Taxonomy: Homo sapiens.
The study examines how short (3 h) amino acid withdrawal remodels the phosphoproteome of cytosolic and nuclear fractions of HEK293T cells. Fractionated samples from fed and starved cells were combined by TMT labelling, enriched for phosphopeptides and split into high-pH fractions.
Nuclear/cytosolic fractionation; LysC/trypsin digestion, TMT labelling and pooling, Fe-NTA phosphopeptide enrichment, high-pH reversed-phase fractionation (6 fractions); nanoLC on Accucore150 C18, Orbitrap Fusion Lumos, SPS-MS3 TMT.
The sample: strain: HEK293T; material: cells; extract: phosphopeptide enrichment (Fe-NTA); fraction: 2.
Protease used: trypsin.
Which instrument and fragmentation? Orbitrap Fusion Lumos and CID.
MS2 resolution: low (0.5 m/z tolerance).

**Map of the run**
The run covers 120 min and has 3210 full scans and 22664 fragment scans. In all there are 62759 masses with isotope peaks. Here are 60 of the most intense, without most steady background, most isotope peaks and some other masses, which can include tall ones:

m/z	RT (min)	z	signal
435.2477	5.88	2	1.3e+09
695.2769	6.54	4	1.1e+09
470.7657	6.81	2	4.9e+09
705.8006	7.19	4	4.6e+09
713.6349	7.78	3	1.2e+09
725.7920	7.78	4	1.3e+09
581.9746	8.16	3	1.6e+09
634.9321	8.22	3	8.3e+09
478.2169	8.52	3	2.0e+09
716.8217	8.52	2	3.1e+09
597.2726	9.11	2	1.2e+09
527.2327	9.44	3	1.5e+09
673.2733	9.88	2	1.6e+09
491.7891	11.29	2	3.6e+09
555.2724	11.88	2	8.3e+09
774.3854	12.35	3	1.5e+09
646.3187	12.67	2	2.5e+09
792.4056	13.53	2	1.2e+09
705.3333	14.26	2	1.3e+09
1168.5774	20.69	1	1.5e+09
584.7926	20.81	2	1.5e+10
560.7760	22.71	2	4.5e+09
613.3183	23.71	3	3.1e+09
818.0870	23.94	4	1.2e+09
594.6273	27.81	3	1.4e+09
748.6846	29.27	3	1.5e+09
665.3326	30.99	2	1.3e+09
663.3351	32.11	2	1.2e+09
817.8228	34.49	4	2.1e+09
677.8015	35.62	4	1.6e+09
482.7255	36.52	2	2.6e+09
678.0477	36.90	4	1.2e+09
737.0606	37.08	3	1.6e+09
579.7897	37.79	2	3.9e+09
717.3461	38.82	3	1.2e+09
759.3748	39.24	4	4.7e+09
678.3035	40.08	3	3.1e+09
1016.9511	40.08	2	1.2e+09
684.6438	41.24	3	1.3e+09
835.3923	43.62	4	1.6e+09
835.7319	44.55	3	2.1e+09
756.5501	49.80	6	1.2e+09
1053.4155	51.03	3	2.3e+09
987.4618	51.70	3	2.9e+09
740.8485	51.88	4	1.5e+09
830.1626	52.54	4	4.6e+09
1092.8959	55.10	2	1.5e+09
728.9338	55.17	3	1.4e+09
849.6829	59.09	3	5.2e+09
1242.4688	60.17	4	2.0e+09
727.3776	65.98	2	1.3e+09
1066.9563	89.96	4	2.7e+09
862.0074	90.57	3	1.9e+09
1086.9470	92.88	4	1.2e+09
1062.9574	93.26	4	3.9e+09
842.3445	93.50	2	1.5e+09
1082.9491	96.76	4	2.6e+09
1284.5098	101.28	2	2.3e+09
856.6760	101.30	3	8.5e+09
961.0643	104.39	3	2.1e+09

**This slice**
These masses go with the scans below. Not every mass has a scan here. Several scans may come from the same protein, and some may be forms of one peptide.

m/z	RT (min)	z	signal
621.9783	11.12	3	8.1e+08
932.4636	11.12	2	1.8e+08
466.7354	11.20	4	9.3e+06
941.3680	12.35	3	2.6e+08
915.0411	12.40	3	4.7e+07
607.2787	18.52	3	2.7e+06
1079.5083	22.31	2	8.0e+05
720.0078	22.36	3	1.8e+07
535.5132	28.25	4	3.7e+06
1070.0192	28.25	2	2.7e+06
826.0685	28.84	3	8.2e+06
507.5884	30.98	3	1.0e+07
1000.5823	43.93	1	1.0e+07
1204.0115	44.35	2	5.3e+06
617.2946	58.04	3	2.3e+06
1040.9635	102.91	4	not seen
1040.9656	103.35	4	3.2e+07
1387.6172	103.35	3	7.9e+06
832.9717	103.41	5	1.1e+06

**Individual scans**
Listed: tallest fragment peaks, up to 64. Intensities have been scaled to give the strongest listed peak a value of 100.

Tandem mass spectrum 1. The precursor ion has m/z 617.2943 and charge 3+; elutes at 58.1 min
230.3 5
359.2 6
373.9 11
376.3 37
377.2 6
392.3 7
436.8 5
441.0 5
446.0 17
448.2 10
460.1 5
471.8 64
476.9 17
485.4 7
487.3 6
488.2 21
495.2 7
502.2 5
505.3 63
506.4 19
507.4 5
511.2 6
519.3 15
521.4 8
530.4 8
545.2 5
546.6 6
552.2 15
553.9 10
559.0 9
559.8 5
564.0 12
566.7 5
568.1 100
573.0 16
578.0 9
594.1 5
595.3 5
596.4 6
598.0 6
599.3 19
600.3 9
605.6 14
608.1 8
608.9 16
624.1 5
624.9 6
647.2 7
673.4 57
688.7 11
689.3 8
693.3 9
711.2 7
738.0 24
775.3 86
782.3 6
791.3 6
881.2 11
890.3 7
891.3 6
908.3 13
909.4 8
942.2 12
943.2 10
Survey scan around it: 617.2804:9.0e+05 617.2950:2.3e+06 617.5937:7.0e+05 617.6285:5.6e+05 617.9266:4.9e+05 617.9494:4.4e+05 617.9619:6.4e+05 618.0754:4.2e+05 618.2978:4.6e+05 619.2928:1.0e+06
ID: (tmt)-AMTTLNIQY(ph)GDSAR 0.15; else (tmt)-AMTT(ph)LNIQYGDSAR 0.10; else (tmt)-AMT(ph)TLNIQYGDSAR 0.05
Localization is not certain.
From: Guanine nucleotide-binding protein G(t) subunit alpha-1 (GNAT1, P11488), if the peptide is right
Fragment ions for the first candidate: y4 448.2, y5-H2O 487.3, y5-NH3 or b7^2 488.2, y8^2 495.2, y5 or a3 505.3, y9^2 or b8^2 552.2, y10^2 608.9, b9^2 673.4, y13^2 775.3

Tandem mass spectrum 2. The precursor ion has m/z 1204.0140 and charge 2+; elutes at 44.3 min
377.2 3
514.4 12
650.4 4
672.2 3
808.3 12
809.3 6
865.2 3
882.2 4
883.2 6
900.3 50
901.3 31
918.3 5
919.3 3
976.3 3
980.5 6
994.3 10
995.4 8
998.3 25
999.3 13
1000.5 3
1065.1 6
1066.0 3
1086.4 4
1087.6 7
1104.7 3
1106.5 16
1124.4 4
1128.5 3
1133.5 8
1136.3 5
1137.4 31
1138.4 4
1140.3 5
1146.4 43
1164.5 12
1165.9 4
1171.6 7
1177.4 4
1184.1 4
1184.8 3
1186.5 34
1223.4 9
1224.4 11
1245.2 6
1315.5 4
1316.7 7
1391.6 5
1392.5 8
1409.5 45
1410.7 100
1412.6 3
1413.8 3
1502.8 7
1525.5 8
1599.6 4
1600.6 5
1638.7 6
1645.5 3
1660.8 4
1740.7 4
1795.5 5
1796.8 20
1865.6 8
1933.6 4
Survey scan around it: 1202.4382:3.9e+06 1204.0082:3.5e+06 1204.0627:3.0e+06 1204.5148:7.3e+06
ID: (tmt)-SQS(ph)GTLDGESAAWSASGEDSR 0.55; else (tmt)-S(ph)QSGTLDGESAAWSASGEDSR 0.40
Localization is not certain.
From: Tuberin (TSC2, P49815)
Fragment ions for the first candidate: y3 377.2, b3-H3PO4 514.4, b5-H3PO4 672.2, y8 808.3, y8 M+1 809.3, b6 883.2, b7-H3PO4 900.3, b7-H3PO4 M+1 901.3, y9-H2O 976.3, b7-H2O 980.5, y9 994.3, y9 M+1 995.4, b7 998.3, b7 M+1 999.3, b9-H3PO4 1086.4, y11 1136.3, y12 1223.4, b12-H3PO4 1315.5, y14-H2O 1391.6, y14-NH3 1392.5, y14 1409.5, b13 1599.6, b15-NH3 1740.7

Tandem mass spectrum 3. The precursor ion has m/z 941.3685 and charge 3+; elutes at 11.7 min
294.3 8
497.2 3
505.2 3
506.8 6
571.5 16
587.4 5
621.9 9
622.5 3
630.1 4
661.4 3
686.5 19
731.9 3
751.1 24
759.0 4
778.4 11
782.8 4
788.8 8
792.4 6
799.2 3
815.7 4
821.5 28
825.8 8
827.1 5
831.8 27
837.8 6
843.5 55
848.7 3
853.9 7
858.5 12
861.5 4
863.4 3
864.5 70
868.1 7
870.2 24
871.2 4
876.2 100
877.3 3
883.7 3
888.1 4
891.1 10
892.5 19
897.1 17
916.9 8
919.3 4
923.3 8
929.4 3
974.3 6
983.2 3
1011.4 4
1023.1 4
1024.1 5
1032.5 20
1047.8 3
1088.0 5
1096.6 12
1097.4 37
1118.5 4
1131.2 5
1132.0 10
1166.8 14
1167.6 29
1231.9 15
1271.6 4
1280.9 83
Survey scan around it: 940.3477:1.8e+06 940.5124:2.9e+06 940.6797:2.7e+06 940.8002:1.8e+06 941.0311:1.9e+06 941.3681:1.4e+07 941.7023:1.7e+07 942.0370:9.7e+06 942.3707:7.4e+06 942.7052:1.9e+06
ID: (tmt)-K(tmt)PAQEETEETS(ph)S(ph)QES(ph)AEED 0.70; else (tmt)-K(tmt)PAQEETEET(ph)S(ph)SQES(ph)AEED 0.15; else (tmt)-K(tmt)PAQEETEET(ph)SS(ph)QES(ph)AEED 0.10
Localization is not certain.
From: High mobility group protein HMGI-C (HMGA2, P52926)
Fragment ions for the first candidate: b1^2 294.3, b5^2 506.8, b6^2 571.5, b1 587.4, b7^2 621.9, y5 630.1, y6-H3PO4 661.4, b8^2 686.5, b9^2 751.1, y7-NH3 870.2, y7-NH3 M+1 871.2, b11-H2O^2 876.2, b4 883.7, b13^2 1032.5, b14^2 1097.4, b15-H3PO4^2 1132.0, b17-H3PO4^2 1231.9, b17^2 1280.9

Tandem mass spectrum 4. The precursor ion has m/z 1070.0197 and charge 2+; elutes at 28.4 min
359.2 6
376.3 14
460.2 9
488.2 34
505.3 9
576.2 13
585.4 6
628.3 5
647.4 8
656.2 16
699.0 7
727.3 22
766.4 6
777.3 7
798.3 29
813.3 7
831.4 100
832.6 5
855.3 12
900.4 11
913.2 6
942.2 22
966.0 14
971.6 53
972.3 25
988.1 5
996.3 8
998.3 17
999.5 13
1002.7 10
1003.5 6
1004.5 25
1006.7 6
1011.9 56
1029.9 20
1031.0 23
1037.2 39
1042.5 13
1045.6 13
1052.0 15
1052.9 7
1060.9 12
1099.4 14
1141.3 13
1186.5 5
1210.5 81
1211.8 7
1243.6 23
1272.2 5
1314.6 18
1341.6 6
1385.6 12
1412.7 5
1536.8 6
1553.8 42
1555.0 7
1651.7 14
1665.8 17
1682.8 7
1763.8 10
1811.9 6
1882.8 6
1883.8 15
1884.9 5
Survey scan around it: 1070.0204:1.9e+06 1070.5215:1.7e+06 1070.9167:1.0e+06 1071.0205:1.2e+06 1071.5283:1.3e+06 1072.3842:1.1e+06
ID: (tmt)-EEPAAAGSGAAS(ph)PSAAEK(tmt) 0.98
From: Myristoylated alanine-rich C-kinase substrate (MARCKS, P29966)
Fragment ions: y1 376.3, a2 460.2, b2 488.2, y2 505.3, y3 576.2, b3 585.4, a4 628.3, y4 647.4, b4 656.2, b5 727.3, y16-H3PO4^2 777.3, b6 798.3, y6-H2O 813.3, y6 831.4, b7 855.3, y7-H3PO4 900.4, b8 942.2, y8-H3PO4 971.6, y7 998.3, y9-H3PO4 1042.5, precursor-H2O^2 1060.9, y10-H3PO4 1099.4, b11 1141.3, y11-H3PO4 1186.5, b12-H3PO4 1210.5, y12-H3PO4 1243.6, y13-H3PO4 1314.6, y12 1341.6, y14-H3PO4 1385.6, y13 1412.7, b16-H3PO4 1536.8, y16-H3PO4 1553.8, y16-H3PO4 M+1 1555.0, y16 1651.7, b17-H3PO4 1665.8, y17-H3PO4 1682.8, b17 or y17-NH3 1763.8

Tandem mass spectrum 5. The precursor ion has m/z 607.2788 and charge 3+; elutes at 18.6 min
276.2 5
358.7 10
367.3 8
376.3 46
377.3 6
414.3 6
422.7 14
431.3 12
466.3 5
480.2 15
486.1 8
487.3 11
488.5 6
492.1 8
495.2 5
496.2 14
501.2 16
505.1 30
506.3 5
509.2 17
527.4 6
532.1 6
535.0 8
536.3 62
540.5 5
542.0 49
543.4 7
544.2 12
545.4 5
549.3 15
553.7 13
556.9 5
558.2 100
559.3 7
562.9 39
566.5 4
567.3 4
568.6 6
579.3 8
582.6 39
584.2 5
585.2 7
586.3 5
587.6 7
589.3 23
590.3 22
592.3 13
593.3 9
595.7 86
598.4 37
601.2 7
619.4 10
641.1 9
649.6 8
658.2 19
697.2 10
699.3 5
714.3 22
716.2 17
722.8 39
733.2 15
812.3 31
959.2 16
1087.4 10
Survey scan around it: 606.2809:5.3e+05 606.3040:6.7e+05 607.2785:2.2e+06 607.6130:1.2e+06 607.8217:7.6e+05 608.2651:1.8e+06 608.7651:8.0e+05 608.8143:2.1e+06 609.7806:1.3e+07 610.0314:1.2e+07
ID: (tmt)-NS(ph)DADFQNNEK(tmt) 0.99
From: E3 SUMO-protein ligase NSE2 (NSMCE2, Q96MF7)
Fragment ions: y4^2 367.3, y1 376.3, y1 M+1 377.3, y5^2 or b6-H3PO4^2 431.3, b6^2 480.2, b7-H3PO4^2 495.2, y2 505.1, b7^2 544.2, b8-H2O^2 592.3, y3 619.4, b9^2 658.2, b4 697.2, y4-NH3 716.2, b10^2 722.8, y4 733.2, b5 812.3, b6 959.2, b7 1087.4

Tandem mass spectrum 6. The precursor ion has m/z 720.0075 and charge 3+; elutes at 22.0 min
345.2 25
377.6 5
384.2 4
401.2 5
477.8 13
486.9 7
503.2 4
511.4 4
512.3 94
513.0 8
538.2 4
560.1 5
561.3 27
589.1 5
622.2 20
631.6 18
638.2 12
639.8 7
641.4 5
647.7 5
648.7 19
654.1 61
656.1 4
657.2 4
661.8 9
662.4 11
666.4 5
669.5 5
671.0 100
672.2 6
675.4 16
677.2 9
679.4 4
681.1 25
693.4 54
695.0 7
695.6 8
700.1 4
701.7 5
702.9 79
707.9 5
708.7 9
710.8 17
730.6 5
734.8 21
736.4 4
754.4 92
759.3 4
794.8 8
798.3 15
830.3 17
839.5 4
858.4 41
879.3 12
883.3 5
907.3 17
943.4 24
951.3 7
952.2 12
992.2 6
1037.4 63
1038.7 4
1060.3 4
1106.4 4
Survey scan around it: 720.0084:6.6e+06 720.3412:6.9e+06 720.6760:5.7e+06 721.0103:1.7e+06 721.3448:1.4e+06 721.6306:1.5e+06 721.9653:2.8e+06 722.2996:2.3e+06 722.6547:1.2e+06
ID: (tmt)-DGPGLERS(ph)PGEPGGAAPER 0.99
From: NAD-dependent protein deacetylase sirtuin-1 (SIRT1, Q96EB6)
Fragment ions: b1 345.2, y3 401.2, b7^2 477.8, b8-H3PO4^2 512.3, b4-H2O 538.2, b8^2 or b9-H3PO4^2 561.3, b10^2 638.2, b11-H3PO4^2 654.1, b5 669.5, y13^2 681.1, b11^2 702.9, y8 754.4, b14-H3PO4^2 759.3, b15-H3PO4^2 794.8, b6 798.3, y18-H3PO4^2 858.4, y9 883.3, y18^2 907.3, b18-H3PO4^2 943.4, y11 1037.4

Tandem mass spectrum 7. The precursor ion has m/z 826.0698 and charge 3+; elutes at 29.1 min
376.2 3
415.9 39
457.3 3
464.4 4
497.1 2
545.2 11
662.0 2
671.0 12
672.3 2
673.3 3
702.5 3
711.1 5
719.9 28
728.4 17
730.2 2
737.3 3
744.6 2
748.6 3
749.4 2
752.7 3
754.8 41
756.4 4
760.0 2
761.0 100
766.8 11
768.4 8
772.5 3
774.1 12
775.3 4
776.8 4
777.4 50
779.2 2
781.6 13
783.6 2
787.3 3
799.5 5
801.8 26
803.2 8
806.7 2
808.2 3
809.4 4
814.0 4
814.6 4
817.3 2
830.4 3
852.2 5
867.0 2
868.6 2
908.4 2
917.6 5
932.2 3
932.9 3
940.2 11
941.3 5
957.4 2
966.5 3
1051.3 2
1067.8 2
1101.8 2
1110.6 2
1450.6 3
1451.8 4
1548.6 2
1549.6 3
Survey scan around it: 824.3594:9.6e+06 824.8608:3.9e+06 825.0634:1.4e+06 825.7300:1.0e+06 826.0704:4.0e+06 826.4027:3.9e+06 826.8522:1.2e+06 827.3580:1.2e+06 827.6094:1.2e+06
ID: (tmt)-AEDGATPS(ph)PSNET(ph)PK(tmt)K(tmt) 0.80; else (tmt)-AEDGATPSPS(ph)NET(ph)PK(tmt)K(tmt) 0.10; else (tmt)-AEDGATPS(ph)PS(ph)NETPK(tmt)K(tmt) 0.05
Localization is not certain.
From: Myristoylated alanine-rich C-kinase substrate (MARCKS, P29966)
Fragment ions for the first candidate: y1 376.2, y3^2 415.9, y4-H3PO4^2 457.3, b3 545.2, y8-H3PO4^2 671.0, b5 673.3, y8^2 719.9, y9-H3PO4^2 754.8, b6-H2O 756.4, b6 774.1, b6 M+1 775.3, y3 830.4, y10^2 852.2, y13-H3PO4^2 917.6, y13^2 966.5, b13-H3PO4 1548.6, b13-H3PO4 M+1 1549.6

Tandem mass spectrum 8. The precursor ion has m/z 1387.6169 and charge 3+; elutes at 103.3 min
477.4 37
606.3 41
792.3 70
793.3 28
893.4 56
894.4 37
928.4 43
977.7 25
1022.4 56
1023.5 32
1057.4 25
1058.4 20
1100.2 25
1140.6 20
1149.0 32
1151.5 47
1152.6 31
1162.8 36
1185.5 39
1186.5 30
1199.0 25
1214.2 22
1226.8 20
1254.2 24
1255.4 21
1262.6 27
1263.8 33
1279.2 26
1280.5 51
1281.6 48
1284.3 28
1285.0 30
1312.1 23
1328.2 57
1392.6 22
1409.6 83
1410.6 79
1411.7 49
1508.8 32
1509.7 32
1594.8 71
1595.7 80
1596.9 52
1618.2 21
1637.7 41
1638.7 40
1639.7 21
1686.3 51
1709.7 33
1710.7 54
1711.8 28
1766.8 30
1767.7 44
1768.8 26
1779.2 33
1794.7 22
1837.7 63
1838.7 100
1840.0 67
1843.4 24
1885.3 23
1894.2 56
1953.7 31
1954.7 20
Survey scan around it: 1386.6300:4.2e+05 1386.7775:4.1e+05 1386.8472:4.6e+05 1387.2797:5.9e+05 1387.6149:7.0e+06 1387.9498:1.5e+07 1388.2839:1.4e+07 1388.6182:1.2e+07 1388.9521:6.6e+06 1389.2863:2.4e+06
ID: (ac)-ADIDNK(tmt)EQS(ph)ELDQDLDDVEEVEEEETGEETK(tmt) 0.99
From: Nucleosome assembly protein 1-like 1 (NAP1L1, P55209)
Fragment ions: y2 477.4, y3 606.3, y5 792.3, y5 M+1 793.3, y6 893.4, y6 M+1 894.4, b6 928.4, y7 1022.4, y7 M+1 1023.5, b7 1057.4, b7 M+1 1058.4, y8 1151.5, y8 M+1 1152.6, y18^2 1162.8, b8 1185.5, b8 M+1 1186.5, y19^2 1226.8, b19^2 1262.6, y29-H3PO4^3 1279.2, y9 1280.5, y9 M+1 1281.6, y20^2 1284.3, y10-NH3 or b22-H3PO4^2 1392.6, y10 1409.6, y10 M+1 1410.6, y11 1508.8, y11 M+1 1509.7, b11 1594.8, b11 M+1 1595.7, y12 1637.7, y12 M+1 1638.7, b12 1709.7, y13 1766.8, b13 1837.7

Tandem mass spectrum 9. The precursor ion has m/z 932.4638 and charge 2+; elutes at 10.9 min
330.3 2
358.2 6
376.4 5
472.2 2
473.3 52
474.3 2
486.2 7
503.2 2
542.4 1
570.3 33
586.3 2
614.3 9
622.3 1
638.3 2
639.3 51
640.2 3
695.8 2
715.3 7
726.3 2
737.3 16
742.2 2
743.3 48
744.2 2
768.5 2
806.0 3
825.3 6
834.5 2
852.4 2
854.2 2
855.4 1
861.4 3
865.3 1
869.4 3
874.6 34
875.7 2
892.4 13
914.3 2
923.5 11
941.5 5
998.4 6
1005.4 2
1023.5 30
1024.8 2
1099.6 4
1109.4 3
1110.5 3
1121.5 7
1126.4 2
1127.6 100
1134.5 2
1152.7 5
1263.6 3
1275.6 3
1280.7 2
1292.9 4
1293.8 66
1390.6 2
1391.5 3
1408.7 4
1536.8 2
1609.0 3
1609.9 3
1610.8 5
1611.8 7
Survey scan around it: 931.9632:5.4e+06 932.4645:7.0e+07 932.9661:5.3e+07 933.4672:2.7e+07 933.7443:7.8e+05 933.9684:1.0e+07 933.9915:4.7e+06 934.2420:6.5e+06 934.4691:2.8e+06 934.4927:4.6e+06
ID: (tmt)-QQQEPTGEPS(ph)PK(tmt) 0.99
From: High mobility group protein HMGI-C (HMGA2, P52926)
Fragment ions: y1 376.4, y2 473.3, y2 M+1 474.3, b2 486.2, y3-H3PO4 542.4, b3 614.3, y4-H3PO4 639.3, a4 715.3, y4 737.3, b4 743.3, b4 M+1 744.2, y5-H3PO4 768.5, y6-H3PO4 825.3, b6 941.5, b7 998.4, y8-H3PO4 1023.5, a8 1099.6, b8-H2O 1109.4, y8 1121.5, b8 1127.6, y9-H3PO4 1152.7, y10-H3PO4 1280.7, b10-H3PO4 1293.8, b11-H3PO4 1390.6, b10 1391.5, y11-H3PO4 1408.7

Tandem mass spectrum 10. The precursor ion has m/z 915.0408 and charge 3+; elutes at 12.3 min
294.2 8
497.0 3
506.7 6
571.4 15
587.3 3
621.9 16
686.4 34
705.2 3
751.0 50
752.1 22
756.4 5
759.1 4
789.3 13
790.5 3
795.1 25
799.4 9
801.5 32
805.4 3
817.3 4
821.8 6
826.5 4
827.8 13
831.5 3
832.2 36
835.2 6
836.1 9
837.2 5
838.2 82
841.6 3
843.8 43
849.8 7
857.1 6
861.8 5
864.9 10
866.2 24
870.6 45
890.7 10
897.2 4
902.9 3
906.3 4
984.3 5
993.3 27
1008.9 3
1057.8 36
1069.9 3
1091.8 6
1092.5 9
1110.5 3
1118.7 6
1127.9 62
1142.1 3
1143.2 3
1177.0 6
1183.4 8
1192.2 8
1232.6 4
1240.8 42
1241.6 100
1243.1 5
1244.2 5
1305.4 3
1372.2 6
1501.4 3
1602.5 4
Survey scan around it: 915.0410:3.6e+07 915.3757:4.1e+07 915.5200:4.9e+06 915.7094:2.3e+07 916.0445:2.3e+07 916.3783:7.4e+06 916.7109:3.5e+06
ID: none found

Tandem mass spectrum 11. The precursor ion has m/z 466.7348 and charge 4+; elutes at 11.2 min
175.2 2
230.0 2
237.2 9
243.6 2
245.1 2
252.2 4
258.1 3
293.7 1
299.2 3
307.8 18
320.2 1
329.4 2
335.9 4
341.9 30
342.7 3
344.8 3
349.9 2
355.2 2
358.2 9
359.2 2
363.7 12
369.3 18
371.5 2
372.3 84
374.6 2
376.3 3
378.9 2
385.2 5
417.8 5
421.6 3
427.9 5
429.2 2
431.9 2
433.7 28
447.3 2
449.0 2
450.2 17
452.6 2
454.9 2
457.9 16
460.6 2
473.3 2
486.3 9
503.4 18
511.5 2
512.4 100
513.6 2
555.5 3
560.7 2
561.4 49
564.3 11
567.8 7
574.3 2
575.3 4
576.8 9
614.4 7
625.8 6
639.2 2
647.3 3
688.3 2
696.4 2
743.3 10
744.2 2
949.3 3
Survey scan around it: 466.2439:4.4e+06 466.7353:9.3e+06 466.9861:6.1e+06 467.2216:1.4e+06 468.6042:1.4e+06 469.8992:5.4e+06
The same neutral mass as scan 9, in a different charge state and at about the same time. Shared peaks include that scan's b2, b3, b4 and y1.
ID: (tmt)-QQQEPTGEPS(ph)PK(tmt) 0.95
From: High mobility group protein HMGI-C (HMGA2, P52926)
Fragment ions: y2^2 237.2, b3^2 307.8, b1 358.2, b1 M+1 359.2, y4^2 369.3, b4^2 372.3, y1 376.3, y5^2 433.7, b2 486.3, y8-H3PO4^2 or y7^2 512.4, y8^2 561.4, b8^2 564.3, y9-H3PO4^2 576.8, b3 614.4, y9^2 625.8, b10-H3PO4^2 647.3, b4 743.3, b4 M+1 744.2

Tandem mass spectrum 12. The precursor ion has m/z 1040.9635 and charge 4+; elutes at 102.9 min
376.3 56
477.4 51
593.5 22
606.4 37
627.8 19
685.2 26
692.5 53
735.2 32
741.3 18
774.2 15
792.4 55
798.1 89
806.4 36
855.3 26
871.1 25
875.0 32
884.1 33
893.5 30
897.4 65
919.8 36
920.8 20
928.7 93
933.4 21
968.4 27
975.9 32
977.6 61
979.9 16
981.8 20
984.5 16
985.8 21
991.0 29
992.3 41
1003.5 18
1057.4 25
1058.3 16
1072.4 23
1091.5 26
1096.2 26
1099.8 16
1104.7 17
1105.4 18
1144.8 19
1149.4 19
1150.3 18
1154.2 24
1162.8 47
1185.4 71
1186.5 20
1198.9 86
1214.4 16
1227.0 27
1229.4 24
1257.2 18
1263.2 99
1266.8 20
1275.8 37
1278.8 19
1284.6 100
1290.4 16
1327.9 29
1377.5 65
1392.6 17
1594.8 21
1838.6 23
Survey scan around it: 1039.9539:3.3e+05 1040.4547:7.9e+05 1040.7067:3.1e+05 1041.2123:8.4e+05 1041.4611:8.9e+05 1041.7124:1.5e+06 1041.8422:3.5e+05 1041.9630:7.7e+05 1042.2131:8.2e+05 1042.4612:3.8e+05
Same neutral mass as scan 8, in a different charge state and at about the same time. Shared peaks include that scan's b7, b11, y2, y3, y5, y6, y18^2 and y19^2.
ID: (ac)-ADIDNK(tmt)EQS(ph)ELDQDLDDVEEVEEEETGEETK(tmt) 0.99
From: Nucleosome assembly protein 1-like 1 (NAP1L1, P55209)
Fragment ions: y1 376.3, y2 477.4, b8^2 593.5, y3 606.4, b9-H3PO4^2 627.8, b10-H3PO4^2 692.5, y4 735.2, b10^2 741.3, y5 792.4, b11^2 798.1, b12-H3PO4^2 806.4, b12^2 855.3, y13^2 884.1, y6 893.5, b13^2 919.8, y14^2 933.4, b15-H3PO4^2 984.5, y15^2 991.0, b7 1057.4, b7 M+1 1058.3, y17-H2O^2 1096.2, b17-H3PO4^2 1099.8, y17^2 1105.4, y18^2 1162.8, y19^2 1227.0, b21-H3PO4^2 1327.9, y10-NH3 or b22-H3PO4^2 1392.6, b11 1594.8

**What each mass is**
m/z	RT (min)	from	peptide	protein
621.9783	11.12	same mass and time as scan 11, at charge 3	(tmt)-QQQEPTGEPS(ph)PK(tmt)	HMGA2
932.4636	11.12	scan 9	(tmt)-QQQEPTGEPS(ph)PK(tmt)	HMGA2
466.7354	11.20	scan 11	(tmt)-QQQEPTGEPS(ph)PK(tmt)	HMGA2
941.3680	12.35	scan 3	(tmt)-K(tmt)PAQEETEETS(ph)S(ph)QES(ph)AEED (site uncertain)	HMGA2
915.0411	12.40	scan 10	no label	-
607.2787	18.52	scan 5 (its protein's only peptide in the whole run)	(tmt)-NS(ph)DADFQNNEK(tmt)	NSMCE2 (rests on one peptide)
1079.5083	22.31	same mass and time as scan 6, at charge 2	(tmt)-DGPGLERS(ph)PGEPGGAAPER	SIRT1
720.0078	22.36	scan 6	(tmt)-DGPGLERS(ph)PGEPGGAAPER	SIRT1
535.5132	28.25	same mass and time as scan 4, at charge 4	(tmt)-EEPAAAGSGAAS(ph)PSAAEK(tmt)	MARCKS
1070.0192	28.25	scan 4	(tmt)-EEPAAAGSGAAS(ph)PSAAEK(tmt)	MARCKS
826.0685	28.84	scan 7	(tmt)-AEDGATPS(ph)PSNET(ph)PK(tmt)K(tmt) (site uncertain)	MARCKS
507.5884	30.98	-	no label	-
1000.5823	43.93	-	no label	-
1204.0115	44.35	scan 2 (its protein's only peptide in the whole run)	(tmt)-SQS(ph)GTLDGESAAWSASGEDSR (site uncertain)	TSC2 (rests on one peptide)
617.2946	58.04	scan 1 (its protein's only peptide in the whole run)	(tmt)-AMTTLNIQY(ph)GDSAR (only a guess)	GNAT1, if the peptide is right (rests on one peptide)
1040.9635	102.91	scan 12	(ac)-ADIDNK(tmt)EQS(ph)ELDQDLDDVEEVEEEETGEETK(tmt)	NAP1L1
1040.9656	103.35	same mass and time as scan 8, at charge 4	(ac)-ADIDNK(tmt)EQS(ph)ELDQDLDDVEEVEEEETGEETK(tmt)	NAP1L1
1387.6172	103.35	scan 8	(ac)-ADIDNK(tmt)EQS(ph)ELDQDLDDVEEVEEEETGEETK(tmt)	NAP1L1
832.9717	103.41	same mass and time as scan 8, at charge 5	(ac)-ADIDNK(tmt)EQS(ph)ELDQDLDDVEEVEEEETGEETK(tmt)	NAP1L1

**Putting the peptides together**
- Scans 3, 9 and 11: 2 peptides of High mobility group protein HMGI-C (HMGA2, P52926). These scans cover residues 35-46 and 91-109 of its 109 residues.
- Scans 4 and 7: 2 peptides of Myristoylated alanine-rich C-kinase substrate (MARCKS, P29966). These scans cover residues 70-87 and 138-153 of its 332 residues.